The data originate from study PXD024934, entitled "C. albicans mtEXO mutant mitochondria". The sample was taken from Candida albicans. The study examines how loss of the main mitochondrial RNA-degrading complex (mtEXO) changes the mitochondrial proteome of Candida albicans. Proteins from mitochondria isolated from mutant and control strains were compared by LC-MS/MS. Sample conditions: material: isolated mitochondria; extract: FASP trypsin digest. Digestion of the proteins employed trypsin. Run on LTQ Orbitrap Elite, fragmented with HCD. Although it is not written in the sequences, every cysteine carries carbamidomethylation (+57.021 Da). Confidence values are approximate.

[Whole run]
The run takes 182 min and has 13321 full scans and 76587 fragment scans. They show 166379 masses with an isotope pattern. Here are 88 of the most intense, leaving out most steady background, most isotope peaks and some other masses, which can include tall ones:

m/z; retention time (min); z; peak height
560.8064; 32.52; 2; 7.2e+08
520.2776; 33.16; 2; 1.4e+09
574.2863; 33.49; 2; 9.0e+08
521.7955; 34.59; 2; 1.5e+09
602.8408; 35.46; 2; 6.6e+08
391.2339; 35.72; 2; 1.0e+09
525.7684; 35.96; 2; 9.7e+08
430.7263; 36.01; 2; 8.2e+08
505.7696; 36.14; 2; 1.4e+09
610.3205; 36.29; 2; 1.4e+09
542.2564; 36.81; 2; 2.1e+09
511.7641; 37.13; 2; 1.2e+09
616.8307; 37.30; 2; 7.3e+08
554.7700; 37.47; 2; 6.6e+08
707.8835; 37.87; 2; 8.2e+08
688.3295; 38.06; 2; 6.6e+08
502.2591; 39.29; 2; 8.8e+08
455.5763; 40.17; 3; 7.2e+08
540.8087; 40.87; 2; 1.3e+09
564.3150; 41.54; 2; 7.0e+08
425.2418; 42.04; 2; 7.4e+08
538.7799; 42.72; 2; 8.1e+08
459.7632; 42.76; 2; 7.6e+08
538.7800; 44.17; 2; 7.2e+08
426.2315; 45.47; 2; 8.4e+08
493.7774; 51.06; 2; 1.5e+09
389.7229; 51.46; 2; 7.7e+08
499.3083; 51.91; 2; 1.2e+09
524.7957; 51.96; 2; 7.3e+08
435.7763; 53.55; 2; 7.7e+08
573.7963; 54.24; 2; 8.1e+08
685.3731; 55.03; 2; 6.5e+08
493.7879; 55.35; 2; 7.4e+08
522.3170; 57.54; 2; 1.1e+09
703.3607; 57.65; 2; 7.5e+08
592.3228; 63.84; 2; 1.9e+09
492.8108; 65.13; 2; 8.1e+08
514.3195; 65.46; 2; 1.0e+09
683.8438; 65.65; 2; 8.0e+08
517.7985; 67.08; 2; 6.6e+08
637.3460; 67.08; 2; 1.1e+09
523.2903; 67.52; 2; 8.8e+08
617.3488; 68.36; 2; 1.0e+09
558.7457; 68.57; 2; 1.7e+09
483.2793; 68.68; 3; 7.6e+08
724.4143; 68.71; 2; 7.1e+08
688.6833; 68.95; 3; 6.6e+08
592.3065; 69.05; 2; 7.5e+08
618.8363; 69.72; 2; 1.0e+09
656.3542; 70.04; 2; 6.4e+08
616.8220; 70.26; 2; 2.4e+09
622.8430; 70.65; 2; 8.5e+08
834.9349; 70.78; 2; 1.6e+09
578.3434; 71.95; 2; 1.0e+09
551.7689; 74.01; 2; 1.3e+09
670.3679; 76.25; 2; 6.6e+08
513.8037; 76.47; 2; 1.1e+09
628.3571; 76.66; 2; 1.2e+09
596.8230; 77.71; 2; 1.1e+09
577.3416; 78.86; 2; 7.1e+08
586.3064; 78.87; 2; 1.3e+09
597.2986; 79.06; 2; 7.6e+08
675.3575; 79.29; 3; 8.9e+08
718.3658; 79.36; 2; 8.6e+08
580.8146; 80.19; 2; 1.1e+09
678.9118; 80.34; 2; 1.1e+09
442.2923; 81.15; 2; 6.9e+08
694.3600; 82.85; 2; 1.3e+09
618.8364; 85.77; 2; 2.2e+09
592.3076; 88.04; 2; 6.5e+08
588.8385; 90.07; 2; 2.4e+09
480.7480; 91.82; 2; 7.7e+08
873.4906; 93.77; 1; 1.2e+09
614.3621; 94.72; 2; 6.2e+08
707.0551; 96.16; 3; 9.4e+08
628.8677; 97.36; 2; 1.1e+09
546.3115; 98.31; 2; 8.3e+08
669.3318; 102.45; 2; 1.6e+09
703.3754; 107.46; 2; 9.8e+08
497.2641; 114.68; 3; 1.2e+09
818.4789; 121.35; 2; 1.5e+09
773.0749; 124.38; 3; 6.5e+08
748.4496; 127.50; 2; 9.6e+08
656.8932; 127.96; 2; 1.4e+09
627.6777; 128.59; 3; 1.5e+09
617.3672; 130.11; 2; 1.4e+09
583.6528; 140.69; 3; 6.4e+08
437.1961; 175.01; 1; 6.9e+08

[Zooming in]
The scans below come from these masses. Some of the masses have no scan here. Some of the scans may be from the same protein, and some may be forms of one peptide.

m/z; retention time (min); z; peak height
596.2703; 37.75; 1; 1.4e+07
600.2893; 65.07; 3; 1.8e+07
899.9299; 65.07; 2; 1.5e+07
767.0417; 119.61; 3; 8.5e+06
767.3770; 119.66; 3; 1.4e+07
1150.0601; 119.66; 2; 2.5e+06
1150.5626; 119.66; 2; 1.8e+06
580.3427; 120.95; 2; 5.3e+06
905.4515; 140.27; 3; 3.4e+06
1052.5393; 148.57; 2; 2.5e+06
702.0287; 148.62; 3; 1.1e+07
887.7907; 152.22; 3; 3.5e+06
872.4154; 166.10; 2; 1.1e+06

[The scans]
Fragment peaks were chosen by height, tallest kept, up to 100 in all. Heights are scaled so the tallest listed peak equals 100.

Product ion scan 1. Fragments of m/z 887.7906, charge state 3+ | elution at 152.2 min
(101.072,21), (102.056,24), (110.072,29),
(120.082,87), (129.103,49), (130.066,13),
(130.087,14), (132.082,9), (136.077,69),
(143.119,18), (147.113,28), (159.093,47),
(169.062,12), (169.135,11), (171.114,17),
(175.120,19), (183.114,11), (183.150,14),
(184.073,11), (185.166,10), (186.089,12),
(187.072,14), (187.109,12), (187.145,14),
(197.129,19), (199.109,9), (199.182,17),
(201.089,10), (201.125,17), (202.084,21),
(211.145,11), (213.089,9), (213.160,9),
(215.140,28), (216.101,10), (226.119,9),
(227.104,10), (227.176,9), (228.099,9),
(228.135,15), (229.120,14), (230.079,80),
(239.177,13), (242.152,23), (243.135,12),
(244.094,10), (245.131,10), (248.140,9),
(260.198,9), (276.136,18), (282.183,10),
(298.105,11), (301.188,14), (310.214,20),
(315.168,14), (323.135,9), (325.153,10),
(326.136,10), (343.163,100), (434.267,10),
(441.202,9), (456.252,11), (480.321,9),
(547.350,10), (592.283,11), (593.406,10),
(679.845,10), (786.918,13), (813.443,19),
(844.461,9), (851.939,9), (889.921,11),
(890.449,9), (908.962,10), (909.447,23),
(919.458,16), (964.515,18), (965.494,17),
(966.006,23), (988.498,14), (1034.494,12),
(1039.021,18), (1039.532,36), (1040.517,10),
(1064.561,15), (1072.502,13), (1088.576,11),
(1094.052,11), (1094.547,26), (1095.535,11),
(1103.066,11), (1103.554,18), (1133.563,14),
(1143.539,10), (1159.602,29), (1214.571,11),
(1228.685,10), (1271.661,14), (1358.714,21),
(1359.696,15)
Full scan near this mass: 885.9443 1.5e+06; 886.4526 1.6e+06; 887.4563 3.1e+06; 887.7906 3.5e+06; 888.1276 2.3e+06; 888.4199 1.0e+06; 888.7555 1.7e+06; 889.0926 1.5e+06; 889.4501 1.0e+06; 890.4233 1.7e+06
Candidate sequences:
* NDLLQFLDETLSSENKHELSSLK via the M+1 peak | 0.99
Source protein: U3 small nucleolar RNA-associated protein 10 (UTP10, Q59ZX6)
What each peak is: 101.072 = immonium Q, 102.056 = immonium E, 110.072 = immonium H, 120.082 = immonium F, 129.103 = y1-18, 130.087 = y1-17, 147.113 = y1, 202.084 = a2, 230.079 = b2, 260.198 = y2, 315.168 = a3, 325.153 = b3-18, 326.136 = b3-17, 343.163 = b3, 434.267 = y4, 456.252 = b4, 547.350 = y5, 679.845 = y12^2, 786.918 = y14^2, 813.443 = y7, 844.461 = b7, 908.962 = y16^2, 965.494 = y17^2, 1039.021 = y18^2, 1039.532 = y18^2 M+1, 1094.052 = y19-18^2, 1094.547 = y19-17^2, 1103.066 = y19^2, 1159.602 = y20^2, 1271.661 = y11, 1358.714 = y12

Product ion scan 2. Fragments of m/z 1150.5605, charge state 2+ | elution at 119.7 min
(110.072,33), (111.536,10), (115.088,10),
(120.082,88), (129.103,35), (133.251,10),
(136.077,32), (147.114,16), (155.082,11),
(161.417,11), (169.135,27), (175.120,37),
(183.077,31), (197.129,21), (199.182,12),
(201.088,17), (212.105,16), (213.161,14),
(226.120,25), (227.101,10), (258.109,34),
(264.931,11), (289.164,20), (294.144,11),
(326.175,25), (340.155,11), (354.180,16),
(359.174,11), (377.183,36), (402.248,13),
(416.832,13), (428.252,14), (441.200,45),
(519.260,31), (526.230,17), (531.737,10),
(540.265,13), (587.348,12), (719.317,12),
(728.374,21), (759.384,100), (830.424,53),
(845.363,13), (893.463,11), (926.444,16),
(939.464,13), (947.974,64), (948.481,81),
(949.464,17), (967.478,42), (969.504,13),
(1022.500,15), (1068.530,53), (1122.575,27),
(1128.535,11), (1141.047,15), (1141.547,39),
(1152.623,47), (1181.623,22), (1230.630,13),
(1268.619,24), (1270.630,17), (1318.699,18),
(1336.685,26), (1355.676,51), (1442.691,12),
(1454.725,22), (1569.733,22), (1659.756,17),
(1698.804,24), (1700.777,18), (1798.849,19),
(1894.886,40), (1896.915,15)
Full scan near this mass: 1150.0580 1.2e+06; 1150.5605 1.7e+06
Candidate sequences:
* EAGFPVEDVSSITHAPEMLGGR via the M+1 peak | 0.99
Source protein: Bifunctional phosphoribosylaminoimidazolecarboxamide formyltransferase/IMP cyclohydrolase (ADE17, Q5A6R2)
What each peak is: 110.072 = immonium H, 120.082 = immonium F, 169.135 = PV-28 internal, 175.120 = y1, 183.077 = b2-18, 197.129 = PV internal, 201.088 = b2, 227.101 = PE internal, 258.109 = b3, 289.164 = y3, 359.174 = MLGG internal, 402.248 = y4, 441.200 = PVED internal, 540.265 = PVEDV internal, 759.384 = y7, 830.424 = y8, 845.363 = b8, 939.464 = y18-17^2, 947.974 = y18^2, 948.481 = y18^2 M+1, 949.464 = y9-18, 967.478 = y9, 1068.530 = y10, 1141.047 = parent-18^2, 1141.547 = parent-17^2, 1181.623 = y11, 1355.676 = y13, 1698.804 = y16

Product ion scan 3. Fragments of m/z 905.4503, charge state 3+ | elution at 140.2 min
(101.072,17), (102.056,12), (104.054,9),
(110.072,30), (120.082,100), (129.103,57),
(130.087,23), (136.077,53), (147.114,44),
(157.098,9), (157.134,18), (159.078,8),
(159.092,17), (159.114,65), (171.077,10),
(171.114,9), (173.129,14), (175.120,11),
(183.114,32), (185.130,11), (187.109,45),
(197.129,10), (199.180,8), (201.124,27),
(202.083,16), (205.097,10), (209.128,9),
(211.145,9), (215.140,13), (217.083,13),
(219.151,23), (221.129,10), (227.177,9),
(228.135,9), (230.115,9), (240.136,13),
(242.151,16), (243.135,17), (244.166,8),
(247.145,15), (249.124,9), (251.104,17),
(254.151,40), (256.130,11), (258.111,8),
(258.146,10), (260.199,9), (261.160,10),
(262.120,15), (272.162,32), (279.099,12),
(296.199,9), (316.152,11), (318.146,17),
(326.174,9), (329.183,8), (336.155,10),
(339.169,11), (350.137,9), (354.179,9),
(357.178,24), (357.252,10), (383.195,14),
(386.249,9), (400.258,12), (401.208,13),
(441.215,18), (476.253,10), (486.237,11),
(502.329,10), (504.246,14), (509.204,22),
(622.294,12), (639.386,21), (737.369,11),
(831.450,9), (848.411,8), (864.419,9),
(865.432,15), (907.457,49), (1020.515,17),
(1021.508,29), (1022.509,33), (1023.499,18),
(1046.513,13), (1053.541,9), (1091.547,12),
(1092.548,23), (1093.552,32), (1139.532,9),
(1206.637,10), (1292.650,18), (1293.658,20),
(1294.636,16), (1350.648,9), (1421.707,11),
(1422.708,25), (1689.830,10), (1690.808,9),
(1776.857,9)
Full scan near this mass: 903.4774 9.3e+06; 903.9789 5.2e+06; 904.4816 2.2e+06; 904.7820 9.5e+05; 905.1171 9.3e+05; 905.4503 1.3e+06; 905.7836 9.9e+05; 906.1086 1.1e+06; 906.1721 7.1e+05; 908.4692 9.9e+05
Candidate sequences:
* SVSTFVTDVSSDEYNETLVHELIK via the M+2 peak | 0.90
Source protein: U3 small nucleolar RNA-associated protein 10 (UTP10, Q59ZX6)
What each peak is: 102.056 = immonium E, 110.072 = immonium H, 120.082 = immonium F, 129.103 = y1-18, 130.087 = y1-17, 136.077 = immonium Y, 147.114 = y1, 159.114 = a2, 187.109 = b2, 256.130 = b3-18, 260.199 = y2, 316.152 = VTD internal, 318.146 = STF-18 internal, 336.155 = STF internal, 357.178 = b4-18, 502.329 = y4, 504.246 = b5-18, 639.386 = y5, 1023.499 = b10, 1046.513 = y18^2, 1689.830 = y14, 1776.857 = y15

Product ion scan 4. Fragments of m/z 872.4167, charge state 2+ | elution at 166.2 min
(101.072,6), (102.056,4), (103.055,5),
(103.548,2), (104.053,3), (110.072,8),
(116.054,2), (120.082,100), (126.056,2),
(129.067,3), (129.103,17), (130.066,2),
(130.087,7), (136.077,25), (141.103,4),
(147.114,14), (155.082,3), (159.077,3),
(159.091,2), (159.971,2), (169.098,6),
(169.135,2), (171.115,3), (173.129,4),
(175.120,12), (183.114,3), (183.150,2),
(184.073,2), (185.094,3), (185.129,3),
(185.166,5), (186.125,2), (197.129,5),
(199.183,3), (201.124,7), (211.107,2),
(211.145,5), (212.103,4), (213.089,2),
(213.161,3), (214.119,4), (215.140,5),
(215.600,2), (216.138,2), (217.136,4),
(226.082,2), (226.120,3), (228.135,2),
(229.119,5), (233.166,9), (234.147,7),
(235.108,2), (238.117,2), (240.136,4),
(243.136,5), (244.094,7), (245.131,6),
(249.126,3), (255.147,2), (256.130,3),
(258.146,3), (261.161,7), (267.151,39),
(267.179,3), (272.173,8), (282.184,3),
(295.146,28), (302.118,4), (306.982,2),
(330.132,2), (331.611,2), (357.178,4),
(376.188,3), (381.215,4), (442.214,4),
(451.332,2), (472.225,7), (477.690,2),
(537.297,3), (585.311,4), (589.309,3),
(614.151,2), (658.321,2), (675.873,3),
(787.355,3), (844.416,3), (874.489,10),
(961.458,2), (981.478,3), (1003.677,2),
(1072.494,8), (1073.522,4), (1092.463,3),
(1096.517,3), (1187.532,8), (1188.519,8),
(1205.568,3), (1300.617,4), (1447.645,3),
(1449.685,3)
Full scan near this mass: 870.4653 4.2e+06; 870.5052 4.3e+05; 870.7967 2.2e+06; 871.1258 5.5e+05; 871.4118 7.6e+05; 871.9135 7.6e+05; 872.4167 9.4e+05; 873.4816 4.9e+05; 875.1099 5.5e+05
Candidate sequences:
* FFFLDGDIENYFSK via the M+2 peak | 0.99
Source protein: U3 small nucleolar RNA-associated protein 10 (UTP10, Q59ZX6)
What each peak is: 102.056 = immonium E, 120.082 = immonium F, 129.103 = y1-18, 130.087 = y1-17, 136.077 = immonium Y, 147.114 = y1, 201.124 = LD-28 internal, 215.140 = IE-28 internal, 216.138 = y2-18, 226.082 = EN-18 internal, 229.119 = LD internal, 233.166 = FL-28 internal, 234.147 = y2, 235.108 = FS internal, 243.136 = IE internal, 244.094 = EN internal, 261.161 = FL internal, 267.151 = a2, 295.146 = b2, 357.178 = IEN internal, 376.188 = FLD internal, 381.215 = y3, 442.214 = b3, 537.297 = b4-18, 658.321 = y5, 787.355 = y6, 1072.494 = y9, 1187.532 = y10, 1300.617 = y11

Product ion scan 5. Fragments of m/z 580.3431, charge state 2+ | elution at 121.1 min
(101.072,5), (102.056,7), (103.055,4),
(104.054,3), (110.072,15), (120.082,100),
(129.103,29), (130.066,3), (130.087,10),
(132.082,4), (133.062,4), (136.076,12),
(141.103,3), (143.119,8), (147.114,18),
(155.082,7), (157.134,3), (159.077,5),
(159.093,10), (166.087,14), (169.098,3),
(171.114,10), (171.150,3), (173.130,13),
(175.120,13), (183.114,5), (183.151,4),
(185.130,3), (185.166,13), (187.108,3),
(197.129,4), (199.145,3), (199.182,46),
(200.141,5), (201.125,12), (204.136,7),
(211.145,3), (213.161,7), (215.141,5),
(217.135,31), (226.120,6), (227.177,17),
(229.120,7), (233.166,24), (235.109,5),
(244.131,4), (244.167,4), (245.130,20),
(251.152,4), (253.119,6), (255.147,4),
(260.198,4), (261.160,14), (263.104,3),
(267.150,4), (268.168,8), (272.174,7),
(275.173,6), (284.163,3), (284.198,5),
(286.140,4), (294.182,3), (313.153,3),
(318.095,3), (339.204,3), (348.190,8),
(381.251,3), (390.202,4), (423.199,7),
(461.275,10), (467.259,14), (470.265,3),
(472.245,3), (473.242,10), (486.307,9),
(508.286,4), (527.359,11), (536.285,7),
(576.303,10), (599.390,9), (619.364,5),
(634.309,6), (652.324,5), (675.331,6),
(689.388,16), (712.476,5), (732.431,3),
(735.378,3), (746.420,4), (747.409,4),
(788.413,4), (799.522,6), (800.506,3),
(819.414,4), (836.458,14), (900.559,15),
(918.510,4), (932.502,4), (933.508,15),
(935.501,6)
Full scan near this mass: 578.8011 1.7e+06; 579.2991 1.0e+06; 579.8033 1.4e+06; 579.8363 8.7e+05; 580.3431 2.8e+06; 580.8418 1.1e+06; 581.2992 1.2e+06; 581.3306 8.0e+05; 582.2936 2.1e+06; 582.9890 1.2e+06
Candidate sequences:
* LLPFIDLSNK | 0.99
Source protein: U3 small nucleolar RNA-associated protein 10 (UTP10, Q59ZX6)
What each peak is: 120.082 = immonium F, 129.103 = y1-18, 130.087 = y1-17, 147.114 = y1, 199.182 = a2, 227.177 = b2, 244.131 = y2-17, 261.160 = y2, 348.190 = y3, 461.275 = y4, 467.259 = y8^2, 473.242 = PFID internal, 576.303 = y5, 689.388 = y6, 836.458 = y7, 933.508 = y8
Apparently also in the isolation window: FLTSLITIPR (2+), giving 175.120 = y1, 272.174 = y2, 486.307 = y4, 599.390 = y5, 712.476 = y6, 900.559 = y8

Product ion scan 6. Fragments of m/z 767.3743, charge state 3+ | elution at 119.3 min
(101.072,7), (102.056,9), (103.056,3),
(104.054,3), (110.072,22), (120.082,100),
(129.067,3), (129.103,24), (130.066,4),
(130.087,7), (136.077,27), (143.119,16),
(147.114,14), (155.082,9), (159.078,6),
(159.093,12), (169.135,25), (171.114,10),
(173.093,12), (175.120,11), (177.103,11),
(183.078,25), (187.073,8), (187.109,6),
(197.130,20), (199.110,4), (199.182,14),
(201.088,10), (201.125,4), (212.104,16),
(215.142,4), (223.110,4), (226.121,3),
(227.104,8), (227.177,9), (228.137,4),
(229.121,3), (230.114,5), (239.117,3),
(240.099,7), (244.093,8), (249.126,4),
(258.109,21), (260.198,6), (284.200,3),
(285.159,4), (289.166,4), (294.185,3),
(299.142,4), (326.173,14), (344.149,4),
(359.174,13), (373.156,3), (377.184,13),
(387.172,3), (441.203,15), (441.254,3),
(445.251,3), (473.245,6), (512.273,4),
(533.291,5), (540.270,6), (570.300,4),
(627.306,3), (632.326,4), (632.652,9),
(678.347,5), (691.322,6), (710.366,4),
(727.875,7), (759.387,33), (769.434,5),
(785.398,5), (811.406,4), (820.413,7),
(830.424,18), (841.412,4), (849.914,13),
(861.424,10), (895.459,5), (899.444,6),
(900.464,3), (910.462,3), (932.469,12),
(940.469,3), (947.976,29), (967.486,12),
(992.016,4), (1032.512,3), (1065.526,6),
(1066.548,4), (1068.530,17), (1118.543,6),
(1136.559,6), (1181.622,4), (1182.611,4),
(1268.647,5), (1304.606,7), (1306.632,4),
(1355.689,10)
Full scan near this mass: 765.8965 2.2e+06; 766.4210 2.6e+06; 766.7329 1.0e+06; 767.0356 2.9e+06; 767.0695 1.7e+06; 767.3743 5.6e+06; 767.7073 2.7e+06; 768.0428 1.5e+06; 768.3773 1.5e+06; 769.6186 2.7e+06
Candidate sequences:
* EAGFPVEDVSSITHAPEMLGGR via the M+1 peak | 0.99
Source protein: Bifunctional phosphoribosylaminoimidazolecarboxamide formyltransferase/IMP cyclohydrolase (ADE17, Q5A6R2)
What each peak is: 101.072 = AG-28 internal, 102.056 = a1, 104.054 = immonium M, 110.072 = immonium H, 120.082 = immonium F, 129.067 = AG internal, 143.119 = LG-28 internal, 169.135 = PV-28 internal, 171.114 = LG internal, 173.093 = a2, 175.120 = y1, 183.078 = b2-18, 187.109 = VS internal, 197.130 = PV internal, 199.110 = PE-28 internal, 201.088 = b2, 201.125 = SI internal, 215.142 = IT internal, 227.104 = PE internal, 228.137 = LGG internal, 229.121 = VE internal, 230.114 = a3, 239.117 = TH internal, 240.099 = b3-18, 258.109 = b3, 289.166 = y3, 326.173 = PVE internal, 344.149 = VED internal, 359.174 = MLGG internal, 387.172 = b4-18, 441.203 = PVED internal, 473.245 = FPVE internal, 533.291 = y5, 540.270 = PVEDV internal, 627.306 = PVEDVS internal, 678.347 = y13^2, 727.875 = y14^2, 759.387 = y7, 785.398 = y15^2, 830.424 = y8, 841.412 = y16-17^2, 849.914 = y16^2, 899.444 = y17^2, 947.976 = y18^2, 967.486 = y9, 1068.530 = y10, 1181.622 = y11, 1268.647 = y12, 1355.689 = y13

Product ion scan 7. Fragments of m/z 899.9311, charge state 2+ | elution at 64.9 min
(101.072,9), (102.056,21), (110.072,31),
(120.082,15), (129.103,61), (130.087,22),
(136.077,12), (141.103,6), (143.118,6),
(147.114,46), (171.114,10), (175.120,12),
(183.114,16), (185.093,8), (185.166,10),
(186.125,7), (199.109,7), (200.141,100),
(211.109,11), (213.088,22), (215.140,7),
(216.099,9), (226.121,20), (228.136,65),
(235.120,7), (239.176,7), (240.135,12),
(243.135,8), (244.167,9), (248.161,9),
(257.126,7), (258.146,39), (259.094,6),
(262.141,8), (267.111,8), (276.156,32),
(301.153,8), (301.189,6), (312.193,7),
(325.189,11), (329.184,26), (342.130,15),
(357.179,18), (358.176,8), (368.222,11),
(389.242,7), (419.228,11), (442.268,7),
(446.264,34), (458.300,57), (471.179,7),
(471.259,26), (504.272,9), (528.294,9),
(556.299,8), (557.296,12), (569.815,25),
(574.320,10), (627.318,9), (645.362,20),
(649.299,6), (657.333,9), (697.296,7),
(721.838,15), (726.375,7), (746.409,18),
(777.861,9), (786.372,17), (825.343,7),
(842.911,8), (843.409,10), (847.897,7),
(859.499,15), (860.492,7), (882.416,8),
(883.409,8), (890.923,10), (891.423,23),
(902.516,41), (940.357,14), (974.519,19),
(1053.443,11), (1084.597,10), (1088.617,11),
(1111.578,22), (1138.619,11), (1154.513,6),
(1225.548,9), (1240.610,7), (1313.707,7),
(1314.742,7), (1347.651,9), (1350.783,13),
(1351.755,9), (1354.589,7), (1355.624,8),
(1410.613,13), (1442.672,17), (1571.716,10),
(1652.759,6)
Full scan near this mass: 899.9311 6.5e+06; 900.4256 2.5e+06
Candidate sequences:
* NLESDEHDLTAQGIEK | 0.99
Source protein: Bifunctional phosphoribosylaminoimidazolecarboxamide formyltransferase/IMP cyclohydrolase (ADE17, Q5A6R2)
What each peak is: 101.072 = immonium Q, 102.056 = immonium E, 110.072 = immonium H, 129.103 = y1-18, 130.087 = y1-17, 143.118 = GI-28 internal, 147.114 = y1, 171.114 = GI internal, 200.141 = a2, 211.109 = b2-17, 215.140 = LT internal, 228.136 = b2, 243.135 = LE internal, 257.126 = AQG internal, 258.146 = y2-18, 267.111 = EH internal, 276.156 = y2, 301.153 = TAQ internal, 329.184 = a3, 357.179 = b3, 358.176 = TAQG internal, 389.242 = y3, 446.264 = y4, 556.299 = y10^2, 557.296 = y5-17, 574.320 = y5, 645.362 = y6, 697.296 = b13-17^2, 721.838 = y13^2, 746.409 = y7, 777.861 = y14-17^2, 786.372 = y14^2, 825.343 = b7, 842.911 = y15^2, 843.409 = y15^2 M+1, 859.499 = y8, 890.923 = parent-18^2, 891.423 = parent-17^2, 940.357 = b8, 974.519 = y9, 1053.443 = b9, 1111.578 = y10, 1154.513 = b10, 1225.548 = b11, 1240.610 = y11, 1355.624 = y12, 1410.613 = b13, 1442.672 = y13, 1571.716 = y14, 1652.759 = b15

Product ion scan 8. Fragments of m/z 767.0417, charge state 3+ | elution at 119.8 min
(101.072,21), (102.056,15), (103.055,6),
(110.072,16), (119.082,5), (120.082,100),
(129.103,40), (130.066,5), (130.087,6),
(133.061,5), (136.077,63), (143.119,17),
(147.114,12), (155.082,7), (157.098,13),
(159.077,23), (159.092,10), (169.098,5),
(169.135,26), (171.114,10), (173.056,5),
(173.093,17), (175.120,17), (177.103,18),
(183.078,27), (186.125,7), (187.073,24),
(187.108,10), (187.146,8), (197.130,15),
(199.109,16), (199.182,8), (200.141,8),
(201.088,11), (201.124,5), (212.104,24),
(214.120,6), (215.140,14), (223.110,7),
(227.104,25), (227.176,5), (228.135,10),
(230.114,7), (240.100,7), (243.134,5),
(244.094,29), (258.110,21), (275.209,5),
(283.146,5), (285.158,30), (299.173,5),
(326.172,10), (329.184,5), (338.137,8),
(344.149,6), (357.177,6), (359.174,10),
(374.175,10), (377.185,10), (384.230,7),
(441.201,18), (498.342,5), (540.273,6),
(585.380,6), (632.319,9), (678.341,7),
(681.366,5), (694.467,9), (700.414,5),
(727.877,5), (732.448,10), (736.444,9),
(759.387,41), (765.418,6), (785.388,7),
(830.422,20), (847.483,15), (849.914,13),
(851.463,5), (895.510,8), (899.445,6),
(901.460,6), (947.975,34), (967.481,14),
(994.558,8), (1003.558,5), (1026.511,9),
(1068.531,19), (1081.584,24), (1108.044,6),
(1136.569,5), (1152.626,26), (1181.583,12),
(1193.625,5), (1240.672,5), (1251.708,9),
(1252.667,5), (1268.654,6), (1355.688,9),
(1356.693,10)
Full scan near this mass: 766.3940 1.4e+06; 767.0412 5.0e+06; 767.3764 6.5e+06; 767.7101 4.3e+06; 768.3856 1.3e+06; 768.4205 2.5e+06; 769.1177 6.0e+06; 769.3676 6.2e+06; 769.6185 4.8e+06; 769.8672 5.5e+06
Candidate sequences:
* EAGFPVEDVSSITHAPEMLGGR | 0.99
Source protein: Bifunctional phosphoribosylaminoimidazolecarboxamide formyltransferase/IMP cyclohydrolase (ADE17, Q5A6R2)
What each peak is: 102.056 = a1, 110.072 = immonium H, 120.082 = immonium F, 173.093 = a2, 175.120 = y1, 183.078 = b2-18, 201.088 = b2, 228.135 = LGG internal, 230.114 = a3, 240.100 = b3-18, 258.110 = b3, 326.172 = PVE internal, 344.149 = VED internal, 359.174 = MLGG internal, 374.175 = EML internal, 441.201 = PVED internal, 540.273 = PVEDV internal, 678.341 = y13^2, 727.877 = y14^2, 759.387 = y7, 785.388 = y15^2, 830.422 = y8, 849.914 = y16^2, 899.445 = y17^2, 947.975 = y18^2, 967.481 = y9, 1068.531 = y10, 1268.654 = y12, 1355.688 = y13, 1356.693 = y13 M+1

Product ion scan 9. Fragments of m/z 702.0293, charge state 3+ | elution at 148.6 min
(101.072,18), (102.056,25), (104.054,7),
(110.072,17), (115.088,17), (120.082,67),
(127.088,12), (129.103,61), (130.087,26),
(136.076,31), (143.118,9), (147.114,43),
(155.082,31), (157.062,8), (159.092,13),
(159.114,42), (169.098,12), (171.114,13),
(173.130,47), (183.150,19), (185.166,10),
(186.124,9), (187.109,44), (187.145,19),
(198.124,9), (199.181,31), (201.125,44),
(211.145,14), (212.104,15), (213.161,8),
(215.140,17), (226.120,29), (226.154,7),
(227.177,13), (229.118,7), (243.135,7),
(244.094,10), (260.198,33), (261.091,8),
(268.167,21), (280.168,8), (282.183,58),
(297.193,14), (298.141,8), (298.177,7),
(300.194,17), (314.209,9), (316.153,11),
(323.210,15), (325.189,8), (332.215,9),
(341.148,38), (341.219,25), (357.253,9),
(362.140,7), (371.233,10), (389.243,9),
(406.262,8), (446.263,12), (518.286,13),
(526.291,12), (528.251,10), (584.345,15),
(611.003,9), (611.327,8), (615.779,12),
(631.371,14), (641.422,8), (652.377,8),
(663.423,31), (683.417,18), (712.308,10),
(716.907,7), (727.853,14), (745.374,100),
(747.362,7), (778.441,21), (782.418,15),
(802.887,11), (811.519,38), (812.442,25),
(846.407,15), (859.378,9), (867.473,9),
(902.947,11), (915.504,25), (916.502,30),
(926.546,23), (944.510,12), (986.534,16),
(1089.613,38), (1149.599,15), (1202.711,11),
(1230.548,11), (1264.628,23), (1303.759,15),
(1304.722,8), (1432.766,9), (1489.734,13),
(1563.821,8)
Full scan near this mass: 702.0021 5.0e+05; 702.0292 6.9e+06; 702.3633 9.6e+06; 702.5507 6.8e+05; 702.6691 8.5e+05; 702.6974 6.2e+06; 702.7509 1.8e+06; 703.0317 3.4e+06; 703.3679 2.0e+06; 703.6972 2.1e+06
Candidate sequences:
* VSILSDPQDYAHFLEELK | 0.99
Source protein: Bifunctional phosphoribosylaminoimidazolecarboxamide formyltransferase/IMP cyclohydrolase (ADE17, Q5A6R2)
What each peak is: 101.072 = immonium Q, 102.056 = immonium E, 110.072 = immonium H, 120.082 = immonium F, 129.103 = y1-18, 130.087 = y1-17, 136.076 = immonium Y, 147.114 = y1, 159.114 = a2, 169.098 = b2-18, 187.109 = b2, 260.198 = y2, 282.183 = b3-18, 298.141 = LSD-18 internal, 300.194 = b3, 314.209 = SIL internal, 316.153 = LSD internal, 341.148 = DPQ internal, 371.233 = y3-18, 389.243 = y3, 518.286 = y4, 631.371 = y5, 712.308 = PQDYAH internal, 745.374 = y12^2, 778.441 = y6, 802.887 = y13^2, 846.407 = y14^2, 902.947 = y15^2, 915.504 = y7, 986.534 = y8, 1149.599 = y9, 1264.628 = y10, 1489.734 = y12

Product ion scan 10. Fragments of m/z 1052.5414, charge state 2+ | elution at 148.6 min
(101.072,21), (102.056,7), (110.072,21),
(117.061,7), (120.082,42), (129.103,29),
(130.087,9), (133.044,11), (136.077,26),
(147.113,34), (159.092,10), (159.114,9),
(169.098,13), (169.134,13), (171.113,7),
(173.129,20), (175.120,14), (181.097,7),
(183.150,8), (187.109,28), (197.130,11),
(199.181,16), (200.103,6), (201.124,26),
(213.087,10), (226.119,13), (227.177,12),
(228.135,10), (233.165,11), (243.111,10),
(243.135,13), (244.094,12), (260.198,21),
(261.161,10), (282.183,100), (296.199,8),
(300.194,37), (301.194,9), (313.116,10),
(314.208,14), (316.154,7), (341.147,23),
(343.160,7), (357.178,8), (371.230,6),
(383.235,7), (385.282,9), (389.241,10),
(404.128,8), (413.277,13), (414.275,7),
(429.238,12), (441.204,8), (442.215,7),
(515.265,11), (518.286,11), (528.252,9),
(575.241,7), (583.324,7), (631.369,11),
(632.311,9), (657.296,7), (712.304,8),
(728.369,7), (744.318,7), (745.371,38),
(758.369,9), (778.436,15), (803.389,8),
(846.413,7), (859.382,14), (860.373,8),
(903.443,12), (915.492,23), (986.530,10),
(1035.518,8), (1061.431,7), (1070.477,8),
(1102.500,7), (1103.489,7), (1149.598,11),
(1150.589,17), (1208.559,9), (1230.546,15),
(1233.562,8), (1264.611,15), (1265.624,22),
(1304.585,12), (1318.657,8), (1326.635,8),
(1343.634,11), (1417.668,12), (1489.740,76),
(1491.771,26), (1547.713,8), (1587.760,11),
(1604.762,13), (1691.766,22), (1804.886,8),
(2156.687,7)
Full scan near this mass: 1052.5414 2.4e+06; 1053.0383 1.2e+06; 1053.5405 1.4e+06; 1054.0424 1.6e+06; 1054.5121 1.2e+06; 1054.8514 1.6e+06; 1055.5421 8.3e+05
The same neutral mass as scan 9, in a different charge state and at about the same time. Shared peaks include that scan's y6, y7, y8, y9, y10, y12, y12^2 and y14^2.
Candidate sequences:
* VSILSDPQDYAHFLEELK | 0.99
Source protein: Bifunctional phosphoribosylaminoimidazolecarboxamide formyltransferase/IMP cyclohydrolase (ADE17, Q5A6R2)
What each peak is: 101.072 = immonium Q, 102.056 = immonium E, 110.072 = immonium H, 120.082 = immonium F, 129.103 = y1-18, 130.087 = y1-17, 136.077 = immonium Y, 147.113 = y1, 159.114 = a2, 169.098 = b2-18, 173.129 = SI-28 internal, 187.109 = b2, 199.181 = IL-28 internal, 201.124 = SI internal, 213.087 = DP internal, 226.119 = PQ internal, 227.177 = IL internal, 233.165 = FL-28 internal, 243.135 = LE internal, 244.094 = QD internal, 260.198 = y2, 261.161 = FL internal, 282.183 = b3-18, 296.199 = SIL-18 internal, 300.194 = b3, 314.208 = SIL internal, 316.154 = LSD internal, 341.147 = DPQ internal, 371.230 = y3-18, 385.282 = a4, 389.241 = y3, 413.277 = b4, 429.238 = ILSD internal, 518.286 = y4, 631.369 = y5, 712.304 = PQDYAH internal, 745.371 = y12^2, 778.436 = y6, 846.413 = y14^2, 915.492 = y7, 986.530 = y8, 1149.598 = y9, 1264.611 = y10, 1265.624 = y10 M+1, 1326.635 = b12, 1489.740 = y12, 1587.760 = y13-17, 1604.762 = y13, 1804.886 = y15

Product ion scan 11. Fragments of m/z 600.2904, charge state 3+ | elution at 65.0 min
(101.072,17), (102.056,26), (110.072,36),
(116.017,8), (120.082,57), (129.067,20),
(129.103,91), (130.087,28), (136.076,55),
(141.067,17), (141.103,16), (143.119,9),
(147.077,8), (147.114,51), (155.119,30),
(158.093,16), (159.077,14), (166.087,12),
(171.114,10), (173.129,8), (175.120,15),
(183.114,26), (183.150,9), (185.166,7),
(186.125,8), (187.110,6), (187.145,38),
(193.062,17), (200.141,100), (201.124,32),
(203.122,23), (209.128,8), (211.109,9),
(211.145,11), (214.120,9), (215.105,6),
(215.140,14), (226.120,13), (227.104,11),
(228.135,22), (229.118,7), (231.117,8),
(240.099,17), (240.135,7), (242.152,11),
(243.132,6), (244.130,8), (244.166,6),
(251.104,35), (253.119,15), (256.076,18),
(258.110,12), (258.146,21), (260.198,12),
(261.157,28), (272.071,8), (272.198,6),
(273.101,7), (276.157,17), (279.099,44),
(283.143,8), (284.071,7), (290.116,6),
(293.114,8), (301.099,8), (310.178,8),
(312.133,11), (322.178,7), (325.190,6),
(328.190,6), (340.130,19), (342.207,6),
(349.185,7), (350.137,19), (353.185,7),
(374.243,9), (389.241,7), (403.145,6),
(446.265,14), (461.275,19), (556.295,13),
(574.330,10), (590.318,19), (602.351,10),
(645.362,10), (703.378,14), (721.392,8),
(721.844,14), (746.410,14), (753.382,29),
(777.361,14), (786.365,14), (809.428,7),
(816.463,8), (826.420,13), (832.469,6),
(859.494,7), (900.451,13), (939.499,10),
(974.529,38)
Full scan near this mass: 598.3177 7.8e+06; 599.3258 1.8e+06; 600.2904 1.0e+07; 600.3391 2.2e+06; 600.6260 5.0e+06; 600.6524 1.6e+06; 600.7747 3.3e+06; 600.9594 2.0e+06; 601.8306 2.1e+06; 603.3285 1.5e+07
The same neutral mass as scan 7, at another charge and at about the same time. Shared peaks include scan 7's y5, y6, y7, y8, y9, y10^2, y13^2 and y14^2.
Candidate sequences:
* NLESDEHDLTAQGIEK | 0.99
Source protein: Bifunctional phosphoribosylaminoimidazolecarboxamide formyltransferase/IMP cyclohydrolase (ADE17, Q5A6R2)
What each peak is: 101.072 = immonium Q, 102.056 = immonium E, 110.072 = immonium H, 129.103 = y1-18, 130.087 = y1-17, 147.114 = y1, 200.141 = a2, 211.109 = b2-17, 228.135 = b2, 258.146 = y2-18, 276.157 = y2, 389.241 = y3, 446.265 = y4, 556.295 = y10^2, 574.330 = y5, 645.362 = y6, 721.844 = y13^2, 746.410 = y7, 777.361 = y14-18^2, 786.365 = y14^2, 859.494 = y8, 974.529 = y9

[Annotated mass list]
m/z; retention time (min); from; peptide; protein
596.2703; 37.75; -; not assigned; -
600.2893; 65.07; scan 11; NLESDEHDLTAQGIEK; ADE17
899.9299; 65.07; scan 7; NLESDEHDLTAQGIEK; ADE17
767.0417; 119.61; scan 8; EAGFPVEDVSSITHAPEMLGGR; ADE17
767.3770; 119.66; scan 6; EAGFPVEDVSSITHAPEMLGGR via the M+1 peak; ADE17
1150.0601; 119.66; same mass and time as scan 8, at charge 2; EAGFPVEDVSSITHAPEMLGGR; ADE17
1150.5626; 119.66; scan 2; EAGFPVEDVSSITHAPEMLGGR via the M+1 peak; ADE17
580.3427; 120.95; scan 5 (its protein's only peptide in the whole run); LLPFIDLSNK; UTP10 (rests on one peptide)
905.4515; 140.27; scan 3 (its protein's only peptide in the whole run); SVSTFVTDVSSDEYNETLVHELIK via the M+2 peak; UTP10 (rests on one peptide)
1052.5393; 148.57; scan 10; VSILSDPQDYAHFLEELK; ADE17
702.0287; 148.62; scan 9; VSILSDPQDYAHFLEELK; ADE17
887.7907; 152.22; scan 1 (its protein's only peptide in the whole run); NDLLQFLDETLSSENKHELSSLK via the M+1 peak; UTP10 (rests on one peptide)
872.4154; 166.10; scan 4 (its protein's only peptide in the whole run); FFFLDGDIENYFSK via the M+2 peak; UTP10 (rests on one peptide)

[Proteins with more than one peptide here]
- Scans 1, 3, 4 and 5: 4 peptides of U3 small nucleolar RNA-associated protein 10 (UTP10, Q59ZX6). These scans cover residues 374-383, 714-727, 1179-1201 and 1717-1740 of its 1818 residues.
- Scans 2, 6, 7, 8, 9, 10 and 11: 3 peptides of Bifunctional phosphoribosylaminoimidazolecarboxamide formyltransferase/IMP cyclohydrolase (ADE17, Q5A6R2). These scans cover residues 46-67, 83-98 and 145-162 of its 592 residues.